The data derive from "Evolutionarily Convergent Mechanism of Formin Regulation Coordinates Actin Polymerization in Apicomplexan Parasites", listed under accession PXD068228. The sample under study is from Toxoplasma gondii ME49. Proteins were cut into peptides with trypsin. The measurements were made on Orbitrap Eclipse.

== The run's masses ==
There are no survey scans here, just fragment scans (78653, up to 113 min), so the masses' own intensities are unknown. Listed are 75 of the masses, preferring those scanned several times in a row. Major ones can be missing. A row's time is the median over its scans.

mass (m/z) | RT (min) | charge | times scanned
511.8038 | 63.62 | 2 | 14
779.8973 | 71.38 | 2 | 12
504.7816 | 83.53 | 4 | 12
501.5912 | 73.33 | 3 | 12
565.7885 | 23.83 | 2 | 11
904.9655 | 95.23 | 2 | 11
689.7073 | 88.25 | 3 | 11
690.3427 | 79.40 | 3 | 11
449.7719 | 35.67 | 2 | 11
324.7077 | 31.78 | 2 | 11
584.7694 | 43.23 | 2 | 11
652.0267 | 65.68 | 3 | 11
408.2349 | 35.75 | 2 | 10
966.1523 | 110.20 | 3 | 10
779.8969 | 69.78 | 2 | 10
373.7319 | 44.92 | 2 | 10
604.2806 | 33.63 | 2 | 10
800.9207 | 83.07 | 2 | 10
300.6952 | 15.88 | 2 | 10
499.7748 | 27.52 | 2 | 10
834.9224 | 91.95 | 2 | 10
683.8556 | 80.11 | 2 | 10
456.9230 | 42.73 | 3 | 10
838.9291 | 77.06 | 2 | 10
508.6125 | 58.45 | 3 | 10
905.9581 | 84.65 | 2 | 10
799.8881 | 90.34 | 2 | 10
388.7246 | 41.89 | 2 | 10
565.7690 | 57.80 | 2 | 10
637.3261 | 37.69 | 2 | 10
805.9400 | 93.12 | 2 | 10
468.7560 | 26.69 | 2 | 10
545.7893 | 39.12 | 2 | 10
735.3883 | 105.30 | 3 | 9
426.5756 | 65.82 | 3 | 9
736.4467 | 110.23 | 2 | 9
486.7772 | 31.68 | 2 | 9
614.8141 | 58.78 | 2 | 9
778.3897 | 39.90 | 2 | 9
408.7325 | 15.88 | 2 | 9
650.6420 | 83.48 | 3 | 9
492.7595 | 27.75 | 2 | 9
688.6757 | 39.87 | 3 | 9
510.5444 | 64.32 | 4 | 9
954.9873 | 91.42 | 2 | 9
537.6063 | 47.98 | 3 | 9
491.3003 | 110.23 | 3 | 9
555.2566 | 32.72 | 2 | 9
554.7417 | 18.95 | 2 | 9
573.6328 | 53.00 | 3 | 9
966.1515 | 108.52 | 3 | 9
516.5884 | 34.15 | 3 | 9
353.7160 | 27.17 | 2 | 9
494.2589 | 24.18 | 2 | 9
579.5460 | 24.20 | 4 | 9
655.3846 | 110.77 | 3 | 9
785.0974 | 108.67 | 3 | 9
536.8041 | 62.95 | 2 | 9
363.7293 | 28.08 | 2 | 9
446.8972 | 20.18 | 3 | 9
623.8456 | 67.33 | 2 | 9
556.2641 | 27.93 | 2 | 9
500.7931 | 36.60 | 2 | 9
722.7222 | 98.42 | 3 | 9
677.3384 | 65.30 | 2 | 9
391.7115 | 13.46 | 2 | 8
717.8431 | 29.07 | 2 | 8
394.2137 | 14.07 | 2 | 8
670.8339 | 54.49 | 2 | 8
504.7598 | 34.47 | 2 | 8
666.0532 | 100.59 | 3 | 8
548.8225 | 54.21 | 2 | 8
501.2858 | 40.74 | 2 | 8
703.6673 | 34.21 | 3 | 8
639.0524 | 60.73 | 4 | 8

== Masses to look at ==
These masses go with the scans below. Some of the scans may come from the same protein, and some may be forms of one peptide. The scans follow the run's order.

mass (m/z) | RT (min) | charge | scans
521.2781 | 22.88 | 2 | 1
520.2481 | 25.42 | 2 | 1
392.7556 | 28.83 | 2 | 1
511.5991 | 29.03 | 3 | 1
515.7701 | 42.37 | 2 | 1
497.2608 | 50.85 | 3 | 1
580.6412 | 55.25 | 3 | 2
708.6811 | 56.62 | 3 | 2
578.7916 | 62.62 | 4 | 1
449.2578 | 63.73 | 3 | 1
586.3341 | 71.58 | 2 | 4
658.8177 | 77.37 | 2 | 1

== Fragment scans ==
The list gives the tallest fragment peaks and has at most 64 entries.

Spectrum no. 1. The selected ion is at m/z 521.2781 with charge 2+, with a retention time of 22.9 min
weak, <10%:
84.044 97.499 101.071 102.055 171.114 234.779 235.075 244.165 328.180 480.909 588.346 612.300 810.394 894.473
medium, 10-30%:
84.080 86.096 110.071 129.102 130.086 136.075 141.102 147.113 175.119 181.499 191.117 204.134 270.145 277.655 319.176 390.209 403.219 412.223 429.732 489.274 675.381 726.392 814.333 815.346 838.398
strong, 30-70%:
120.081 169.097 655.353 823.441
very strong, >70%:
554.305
Best hit: FAPATPGQPR
Probability correct: 0.99
Fragment matches: 84.04 -> Q-NH3 immonium, 101.07 -> Q immonium, 120.08 -> F immonium, 141.10 -> internal AP-CO, 169.10 -> internal AP, 175.12 -> y_1+, 191.12 -> a_2+, 270.15 -> internal PAT, 277.66 -> y_5++, 319.18 -> y_6-H2O++, 328.18 -> y_6++, 403.22 -> y_8-H2O++, 412.22 -> y_8++, 554.31 -> y_5+, 655.35 -> y_6+, 726.39 -> y_7+, 823.44 -> y_8+, 894.47 -> y_9+

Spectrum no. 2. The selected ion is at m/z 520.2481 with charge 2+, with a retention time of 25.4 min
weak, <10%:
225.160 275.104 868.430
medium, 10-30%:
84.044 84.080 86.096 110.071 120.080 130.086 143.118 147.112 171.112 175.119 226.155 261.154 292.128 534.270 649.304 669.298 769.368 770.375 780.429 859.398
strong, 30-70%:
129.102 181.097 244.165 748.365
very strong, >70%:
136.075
Best hit: YQVDC[+57.0215]LNK
Probability correct: 0.99
Fragment matches: 84.04 -> Q-NH3 immonium, 84.08 -> K-NH3 immonium, 86.10 -> L/I immonium, 129.10 -> y_1-H2O+, 130.09 -> y_1-NH3+, 136.08 -> Y immonium, 147.11 -> y_1+, 261.15 -> y_2+, 275.10 -> b_2-NH3+, 292.13 -> b_2+, 534.27 -> y_4+, 748.37 -> y_6+, 859.40 -> y_7-NH3+

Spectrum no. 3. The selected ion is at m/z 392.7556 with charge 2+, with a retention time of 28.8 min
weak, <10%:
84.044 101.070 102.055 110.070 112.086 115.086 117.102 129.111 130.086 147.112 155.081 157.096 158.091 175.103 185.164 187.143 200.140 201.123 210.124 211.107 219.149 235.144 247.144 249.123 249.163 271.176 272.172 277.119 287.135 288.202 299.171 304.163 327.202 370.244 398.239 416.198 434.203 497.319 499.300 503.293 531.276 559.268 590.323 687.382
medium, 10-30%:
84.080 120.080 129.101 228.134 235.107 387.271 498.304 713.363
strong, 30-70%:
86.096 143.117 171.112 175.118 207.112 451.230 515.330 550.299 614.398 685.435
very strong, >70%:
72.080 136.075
Best hit: VAVQVIR
Probability correct: 0.99
Fragment matches: 72.08 -> V immonium, 84.04 -> Q-NH3 immonium, 86.10 -> L/I immonium, 101.07 -> Q immonium, 112.09 -> R-NH3 immonium, 143.12 -> a_2+, 158.09 -> y_1-NH3+, 171.11 -> b_2+, 175.12 -> y_1+, 200.14 -> internal VQ-CO, 228.13 -> internal VQ, 271.18 -> y_2-NH3+, 288.20 -> y_2+, 299.17 -> internal AVQ, 327.20 -> internal VQV, 370.24 -> y_3-NH3+, 387.27 -> y_3+, 398.24 -> b_4+, 497.32 -> y_4-H2O+, 498.30 -> y_4-NH3+, 515.33 -> y_4+, 614.40 -> y_5+, 685.44 -> y_6+

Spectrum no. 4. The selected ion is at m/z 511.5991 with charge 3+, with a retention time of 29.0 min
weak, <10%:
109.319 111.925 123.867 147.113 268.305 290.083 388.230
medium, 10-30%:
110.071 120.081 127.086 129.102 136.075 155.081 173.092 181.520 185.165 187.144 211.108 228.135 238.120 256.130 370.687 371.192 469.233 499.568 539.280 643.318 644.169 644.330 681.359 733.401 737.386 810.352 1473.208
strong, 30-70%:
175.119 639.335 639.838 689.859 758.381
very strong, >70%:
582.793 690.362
Best hit: GPTISYRPESGGGVR
Probability correct: 0.99
Fragment matches: 127.09 -> a_2+, 136.08 -> Y immonium, 155.08 -> b_2+, 175.12 -> y_1+, 228.14 -> a_3+, 238.12 -> b_3-H2O+, 256.13 -> b_3+, 370.69 -> y_8-H2O++, 388.23 -> y_4+, 539.28 -> y_10++, 582.79 -> y_11++, 639.34 -> y_12++, 639.84 -> y_12++ iso1, 643.32 -> y_7-H2O+, 689.86 -> y_13++, 690.36 -> y_13++ iso1, 758.38 -> y_8+

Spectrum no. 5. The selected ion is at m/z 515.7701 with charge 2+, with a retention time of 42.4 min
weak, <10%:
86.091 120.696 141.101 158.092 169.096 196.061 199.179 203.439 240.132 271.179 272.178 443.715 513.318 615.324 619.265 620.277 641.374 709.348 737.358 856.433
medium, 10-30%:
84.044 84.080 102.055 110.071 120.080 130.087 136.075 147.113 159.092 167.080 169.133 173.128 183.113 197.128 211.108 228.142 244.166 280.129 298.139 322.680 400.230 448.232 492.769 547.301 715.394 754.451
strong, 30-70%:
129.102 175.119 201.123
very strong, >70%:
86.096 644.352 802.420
Best hit: EVSAPVWSR
Probability correct: 0.99
Fragment matches: 84.04 -> E-H2O immonium, 102.06 -> a_1+, 141.10 -> internal AP-CO, 158.09 -> y_1-NH3+, 159.09 -> W immonium, 169.10 -> internal AP, 169.13 -> internal PV-CO, 175.12 -> y_1+, 197.13 -> internal PV, 201.12 -> a_2+, 211.11 -> b_2-H2O+, 298.14 -> b_3-H2O+, 322.68 -> y_5++, 448.23 -> y_3+, 547.30 -> y_4+, 644.35 -> y_5+, 715.39 -> y_6+, 802.42 -> y_7+, 856.43 -> b_8+

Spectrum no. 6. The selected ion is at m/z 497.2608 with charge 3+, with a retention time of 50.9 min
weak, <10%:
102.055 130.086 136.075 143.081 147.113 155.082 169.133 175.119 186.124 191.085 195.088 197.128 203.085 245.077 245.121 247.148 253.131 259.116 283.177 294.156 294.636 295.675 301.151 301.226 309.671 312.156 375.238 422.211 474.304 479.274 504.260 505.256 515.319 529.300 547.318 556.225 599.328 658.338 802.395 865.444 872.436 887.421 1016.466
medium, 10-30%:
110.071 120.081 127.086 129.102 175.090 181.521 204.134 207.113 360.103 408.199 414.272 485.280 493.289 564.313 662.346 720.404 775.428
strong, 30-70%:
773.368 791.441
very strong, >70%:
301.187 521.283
Best hit: GHVNLPVDEDLPGK
Probability correct: 0.99
Fragment matches: 102.06 -> E immonium, 110.07 -> H immonium, 127.09 -> internal PG-CO, 129.10 -> y_1-H2O+, 130.09 -> y_1-NH3+, 147.11 -> y_1+, 155.08 -> internal PG, 169.13 -> internal PV-CO, 186.12 -> y_2-H2O+, 195.09 -> b_2+, 197.13 -> internal PV, 204.13 -> y_2+, 245.08 -> internal DE, 283.18 -> y_3-H2O+, 294.16 -> b_3+, 301.19 -> y_3+, 309.67 -> b_6++, 312.16 -> internal PVD, 360.10 -> internal DED, 408.20 -> b_4+, 414.27 -> y_4+, 493.29 -> a_5+, 504.26 -> b_5-NH3+, 521.28 -> b_5+, 529.30 -> y_5+, 556.23 -> internal PVDED, 658.34 -> y_6+, 773.37 -> y_7+, 872.44 -> y_8+

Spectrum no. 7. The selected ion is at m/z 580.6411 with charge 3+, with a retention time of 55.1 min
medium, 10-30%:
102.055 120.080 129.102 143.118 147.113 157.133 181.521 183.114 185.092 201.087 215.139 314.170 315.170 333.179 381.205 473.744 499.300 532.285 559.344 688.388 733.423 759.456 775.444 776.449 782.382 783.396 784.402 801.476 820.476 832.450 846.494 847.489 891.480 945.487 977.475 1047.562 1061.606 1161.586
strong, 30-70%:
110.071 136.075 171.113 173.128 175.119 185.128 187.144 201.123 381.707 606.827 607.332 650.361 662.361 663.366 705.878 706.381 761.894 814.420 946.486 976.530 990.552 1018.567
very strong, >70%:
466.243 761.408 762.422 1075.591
Best hit: LSEPTHGPTGLALGYAR
Probability correct: 0.99
Fragment matches: 102.06 -> E immonium, 110.07 -> H immonium, 136.08 -> Y immonium, 173.13 -> a_2+, 175.12 -> y_1+, 183.11 -> b_2-H2O+, 201.12 -> b_2+, 466.24 -> y_4+, 606.83 -> y_12++, 607.33 -> y_12++ iso1, 650.36 -> y_6+, 705.88 -> y_14++, 706.38 -> y_14++ iso1, 783.40 -> b_16++, 820.48 -> y_8+, 977.48 -> b_10+, 1018.57 -> y_10+, 1075.59 -> y_11+, 1161.59 -> b_12+
Probably mixed in: VSHVSTGGGASLELLEGK [z=3] - 147.11 -> y_1+, 333.18 -> y_3+, 559.34 -> y_5+, 688.39 -> y_6+, 782.38 -> b_9+, 801.48 -> y_7+

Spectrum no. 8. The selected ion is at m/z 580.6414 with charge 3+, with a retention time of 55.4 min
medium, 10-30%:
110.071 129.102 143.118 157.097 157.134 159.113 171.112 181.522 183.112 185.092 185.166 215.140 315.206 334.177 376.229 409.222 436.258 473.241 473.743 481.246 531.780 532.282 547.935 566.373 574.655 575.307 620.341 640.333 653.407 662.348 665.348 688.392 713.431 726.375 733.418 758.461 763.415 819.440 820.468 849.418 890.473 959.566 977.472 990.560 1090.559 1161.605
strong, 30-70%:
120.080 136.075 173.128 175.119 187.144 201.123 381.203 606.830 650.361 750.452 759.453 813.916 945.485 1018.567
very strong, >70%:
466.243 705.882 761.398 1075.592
Same precursor as scan 7 and at about the same time. The peaks in common include scan 7's y_1+, y_4+, y_6+, y_8+, y_10+, y_11+, y_12++ and y_14++.
Best hit: LSEPTHGPTGLALGYAR
Probability correct: 0.99
Fragment matches: 110.07 -> H immonium, 136.08 -> Y immonium, 143.12 -> internal GL-CO, 171.11 -> internal GL, 173.13 -> a_2+, 175.12 -> y_1+, 183.11 -> b_2-H2O+, 201.12 -> b_2+, 334.18 -> internal LGY, 409.22 -> y_3+, 466.24 -> y_4+, 606.83 -> y_12++, 650.36 -> y_6+, 705.88 -> y_14++, 761.40 -> y_15-H2O++, 813.92 -> y_16++, 820.47 -> y_8+, 977.47 -> b_10+, 1018.57 -> y_10+, 1075.59 -> y_11+, 1090.56 -> b_11+, 1161.61 -> b_12+

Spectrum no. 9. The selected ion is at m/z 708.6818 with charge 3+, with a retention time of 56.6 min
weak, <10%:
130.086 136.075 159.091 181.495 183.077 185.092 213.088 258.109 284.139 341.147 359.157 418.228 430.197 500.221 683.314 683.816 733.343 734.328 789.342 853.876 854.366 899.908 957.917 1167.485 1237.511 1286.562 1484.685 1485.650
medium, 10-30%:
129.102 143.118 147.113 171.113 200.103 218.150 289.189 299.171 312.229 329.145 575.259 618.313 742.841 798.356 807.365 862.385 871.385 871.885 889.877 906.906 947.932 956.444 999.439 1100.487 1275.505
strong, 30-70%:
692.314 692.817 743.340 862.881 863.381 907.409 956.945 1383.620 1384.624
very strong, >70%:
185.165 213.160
Best hit: LVVAQETPWTHEDAEEAAK
Probability correct: 0.99
Fragment matches: 129.10 -> y_1-H2O+, 130.09 -> y_1-NH3+, 143.12 -> internal VA-CO, 147.11 -> y_1+, 159.09 -> W immonium, 171.11 -> internal VA, 185.17 -> a_2+, 200.10 -> internal AQ, 213.16 -> b_2+, 218.15 -> y_2+, 258.11 -> internal QE, 284.14 -> internal PW, 289.19 -> y_3+, 299.17 -> internal VAQ, 312.23 -> b_3+, 329.15 -> internal AQE, 341.15 -> internal QET-H2O, 359.16 -> internal QET, 418.23 -> y_4+, 430.20 -> internal AQET, 500.22 -> y_9++, 618.31 -> y_6+, 683.31 -> y_12-H2O++, 683.82 -> y_12-H2O++ iso1, 692.31 -> y_12++, 692.82 -> y_12++ iso1, 733.34 -> y_7+, 734.33 -> y_13-NH3++, 742.84 -> y_13++, 743.34 -> y_13++ iso1, 798.36 -> y_14-H2O++, 807.37 -> y_14++, 862.39 -> y_8+, 862.88 -> y_15-NH3++, 863.38 -> y_15-NH3++ iso1, 871.39 -> y_15++, 871.89 -> y_15++ iso1, 906.91 -> y_16++, 907.41 -> y_16++ iso1, 947.93 -> y_17-NH3++, 956.44 -> y_17++, 956.95 -> y_17++ iso1, 999.44 -> y_9+, 1100.49 -> y_10+, 1286.56 -> y_11+, 1383.62 -> y_12+, 1384.62 -> y_12+ iso1, 1484.69 -> y_13+

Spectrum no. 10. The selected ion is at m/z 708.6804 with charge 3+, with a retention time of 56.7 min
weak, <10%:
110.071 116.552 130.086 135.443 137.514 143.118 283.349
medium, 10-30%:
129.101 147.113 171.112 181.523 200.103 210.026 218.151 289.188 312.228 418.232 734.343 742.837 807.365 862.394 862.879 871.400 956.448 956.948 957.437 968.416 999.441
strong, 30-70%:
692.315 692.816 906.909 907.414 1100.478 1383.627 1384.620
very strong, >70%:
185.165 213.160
The same precursor as scan 9 and at about the same time. Recurring here: scan 9's y_10+, y_12+, y_12++, y_13++, y_14++, y_15++, y_16++ and y_17++.
Best hit: LVVAQETPWTHEDAEEAAK
Probability correct: 0.99
Fragment matches: 110.07 -> H immonium, 129.10 -> y_1-H2O+, 130.09 -> y_1-NH3+, 143.12 -> internal VA-CO, 147.11 -> y_1+, 171.11 -> internal VA, 185.17 -> a_2+, 200.10 -> internal AQ, 213.16 -> b_2+, 218.15 -> y_2+, 289.19 -> y_3+, 312.23 -> b_3+, 418.23 -> y_4+, 692.32 -> y_12++, 692.82 -> y_12++ iso1, 742.84 -> y_13++, 807.37 -> y_14++, 862.39 -> y_8+, 862.88 -> y_15-NH3++, 871.40 -> y_15++, 906.91 -> y_16++, 907.41 -> y_16++ iso1, 956.45 -> y_17++, 956.95 -> y_17++ iso1, 999.44 -> y_9+, 1100.48 -> y_10+, 1383.63 -> y_12+, 1384.62 -> y_12+ iso1

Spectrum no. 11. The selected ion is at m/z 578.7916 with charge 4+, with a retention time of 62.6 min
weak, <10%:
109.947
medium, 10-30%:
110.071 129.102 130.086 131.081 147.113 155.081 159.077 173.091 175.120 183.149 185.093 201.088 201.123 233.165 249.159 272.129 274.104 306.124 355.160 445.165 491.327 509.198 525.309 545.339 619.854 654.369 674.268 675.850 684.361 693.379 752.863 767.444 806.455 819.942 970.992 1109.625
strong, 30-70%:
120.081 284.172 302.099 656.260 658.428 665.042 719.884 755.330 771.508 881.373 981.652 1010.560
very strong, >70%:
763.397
Best hit: EAATGDELSAEEVDKIEQLHK
Probability correct: 0.90
Fragment matches: 110.07 -> H immonium, 129.10 -> y_1-H2O+, 130.09 -> y_1-NH3+, 131.08 -> internal TG-CO, 147.11 -> y_1+, 159.08 -> internal TG, 173.09 -> a_2+, 201.09 -> b_2+, 201.12 -> internal LS, 272.13 -> b_3+, 274.10 -> internal TGD, 284.17 -> y_2+, 302.10 -> internal GDE, 355.16 -> b_4-H2O+, 525.31 -> y_4+, 654.37 -> y_5+, 656.26 -> b_7-H2O+, 674.27 -> b_7+, 675.85 -> y_11-NH3++, 684.36 -> y_11++, 719.88 -> y_12++, 763.40 -> y_13++, 767.44 -> y_6+, 819.94 -> y_14++, 1010.56 -> y_8+, 1109.63 -> y_9+

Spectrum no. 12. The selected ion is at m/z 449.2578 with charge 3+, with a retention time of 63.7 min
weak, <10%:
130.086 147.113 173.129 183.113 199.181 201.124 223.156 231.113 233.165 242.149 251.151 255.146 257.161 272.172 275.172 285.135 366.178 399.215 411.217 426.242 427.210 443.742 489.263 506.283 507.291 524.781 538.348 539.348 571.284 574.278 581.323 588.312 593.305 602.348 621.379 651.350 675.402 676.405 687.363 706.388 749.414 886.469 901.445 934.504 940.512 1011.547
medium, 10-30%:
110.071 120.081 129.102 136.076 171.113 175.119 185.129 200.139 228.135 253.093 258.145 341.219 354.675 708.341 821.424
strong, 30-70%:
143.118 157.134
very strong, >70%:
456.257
Best hit: ALINLLHDPSPR
Probability correct: 0.99
Fragment matches: 110.07 -> H immonium, 157.13 -> a_2+, 175.12 -> y_1+, 185.13 -> b_2+, 200.14 -> internal IN-CO, 223.16 -> internal LH-CO, 228.14 -> internal IN, 251.15 -> internal LH, 253.09 -> internal HD, 255.15 -> y_2-NH3+, 272.17 -> y_2+, 341.22 -> internal LIN, 354.68 -> y_6++, 366.18 -> internal LHD, 411.22 -> y_7++, 456.26 -> y_4+, 524.78 -> y_9++, 571.28 -> y_5+, 581.32 -> y_10++, 708.34 -> y_6+, 821.42 -> y_7+, 934.50 -> y_8+

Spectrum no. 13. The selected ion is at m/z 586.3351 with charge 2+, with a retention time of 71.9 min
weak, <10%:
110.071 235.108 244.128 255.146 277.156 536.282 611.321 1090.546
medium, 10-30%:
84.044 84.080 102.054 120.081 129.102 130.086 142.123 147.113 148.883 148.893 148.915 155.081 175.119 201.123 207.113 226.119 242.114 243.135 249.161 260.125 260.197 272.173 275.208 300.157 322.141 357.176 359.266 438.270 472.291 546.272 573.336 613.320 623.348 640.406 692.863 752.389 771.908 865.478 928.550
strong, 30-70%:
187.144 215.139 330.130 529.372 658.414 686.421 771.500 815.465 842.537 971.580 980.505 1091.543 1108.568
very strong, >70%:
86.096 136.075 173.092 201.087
Best hit: AEEALEGLVLK
Probability correct: 0.99
Fragment matches: 84.04 -> E-H2O immonium, 84.08 -> K-NH3 immonium, 86.10 -> L/I immonium, 102.05 -> E immonium, 129.10 -> y_1-H2O+, 130.09 -> y_1-NH3+, 147.11 -> y_1+, 173.09 -> a_2+, 201.09 -> b_2+, 260.20 -> y_2+, 300.16 -> internal LEG, 330.13 -> b_3+, 359.27 -> y_3+, 529.37 -> y_5+, 640.41 -> y_6-H2O+, 658.41 -> y_6+, 771.50 -> y_7+, 842.54 -> y_8+, 971.58 -> y_9+

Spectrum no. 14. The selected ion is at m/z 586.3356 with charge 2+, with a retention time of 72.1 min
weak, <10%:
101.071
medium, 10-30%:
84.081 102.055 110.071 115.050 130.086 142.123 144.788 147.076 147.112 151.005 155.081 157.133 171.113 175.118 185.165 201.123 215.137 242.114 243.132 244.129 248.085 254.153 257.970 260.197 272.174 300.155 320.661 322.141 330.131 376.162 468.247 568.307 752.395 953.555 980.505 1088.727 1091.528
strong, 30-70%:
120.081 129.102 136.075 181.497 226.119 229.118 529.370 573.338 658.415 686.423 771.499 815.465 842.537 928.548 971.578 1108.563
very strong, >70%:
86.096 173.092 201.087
The same precursor as scan 13 and at about the same time. Shared peaks include that scan's b_3+, y_1+, y_2+, y_5+, y_6+, y_7+, y_8+ and y_9+.
Best hit: AEEALEGLVLK
Probability correct: 0.90
Fragment matches: 84.08 -> K-NH3 immonium, 86.10 -> L/I immonium, 102.06 -> E immonium, 129.10 -> y_1-H2O+, 130.09 -> y_1-NH3+, 147.11 -> y_1+, 173.09 -> a_2+, 201.09 -> b_2+, 260.20 -> y_2+, 300.16 -> internal LEG, 330.13 -> b_3+, 529.37 -> y_5+, 658.42 -> y_6+, 771.50 -> y_7+, 842.54 -> y_8+, 971.58 -> y_9+

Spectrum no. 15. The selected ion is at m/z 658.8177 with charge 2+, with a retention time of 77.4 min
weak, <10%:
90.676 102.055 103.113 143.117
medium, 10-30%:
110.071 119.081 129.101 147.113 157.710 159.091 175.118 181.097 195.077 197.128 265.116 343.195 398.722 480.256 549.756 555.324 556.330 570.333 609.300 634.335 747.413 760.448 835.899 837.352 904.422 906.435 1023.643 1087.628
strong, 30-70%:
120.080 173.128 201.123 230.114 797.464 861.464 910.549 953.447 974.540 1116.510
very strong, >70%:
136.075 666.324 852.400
Best hit: SLYTWGESFAR
Probability correct: 0.99
Fragment matches: 102.06 -> E immonium, 120.08 -> F immonium, 136.08 -> Y immonium, 159.09 -> W immonium, 173.13 -> a_2+, 175.12 -> y_1+, 201.12 -> b_2+, 265.12 -> internal YT, 480.26 -> y_4+, 549.76 -> y_9-H2O++, 609.30 -> y_5+, 666.32 -> y_6+, 852.40 -> y_7+, 953.45 -> y_8+, 1116.51 -> y_9+
Probably mixed in: TQLLNLAM[+15.9949]QLR [z=2] - 230.11 -> b_2+, 343.20 -> b_3+, 634.34 -> y_5+, 747.41 -> y_6+, 861.46 -> y_7+, 974.54 -> y_8+, 1087.63 -> y_9+

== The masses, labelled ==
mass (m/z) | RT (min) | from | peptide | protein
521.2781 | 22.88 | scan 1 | FAPATPGQPR | Uncharacterized protein (S8GAC8)
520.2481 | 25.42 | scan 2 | YQVDC[+57.0215]LNK | Uncharacterized protein (S8GAC8)
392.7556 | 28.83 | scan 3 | VAVQVIR | Uncharacterized protein (S8GAC8)
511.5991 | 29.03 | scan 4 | GPTISYRPESGGGVR | Uncharacterized protein (S8GAC8)
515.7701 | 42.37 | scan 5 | EVSAPVWSR | Uncharacterized protein (S8GAC8)
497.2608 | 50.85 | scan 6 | GHVNLPVDEDLPGK | Bud site selection protein, putative (S8F0W2)
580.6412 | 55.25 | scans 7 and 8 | LSEPTHGPTGLALGYAR | Uncharacterized protein (S8GAC8)
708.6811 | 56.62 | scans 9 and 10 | LVVAQETPWTHEDAEEAAK | Bud site selection protein, putative (S8F0W2)
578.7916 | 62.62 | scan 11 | EAATGDELSAEEVDKIEQLHK | Uncharacterized protein (S8GAC8)
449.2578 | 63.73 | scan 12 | ALINLLHDPSPR | Uncharacterized protein (S8GAC8)
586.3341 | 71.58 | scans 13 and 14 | AEEALEGLVLK | Uncharacterized protein (S8GAC8)
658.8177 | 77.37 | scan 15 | SLYTWGESFAR | Uncharacterized protein (S8GAC8)

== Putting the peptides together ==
- Scans 1, 2, 3, 4, 5, 7, 8, 11, 12, 13, 14 and 15: 10 peptides of Uncharacterized protein (TGME49_233870, S8GAC8). These scans cover residues 408-418, 490-499, 580-588, 695-711, 724-738, 1208-1215, 1242-1262, 1422-1433, 1474-1484 and 1495-1501 of its 1538 residues.
- Scans 6, 9 and 10: 2 peptides of Bud site selection protein, putative (TGME49_226240, S8F0W2). These scans cover residues 136-149 and 180-198 of its 198 residues.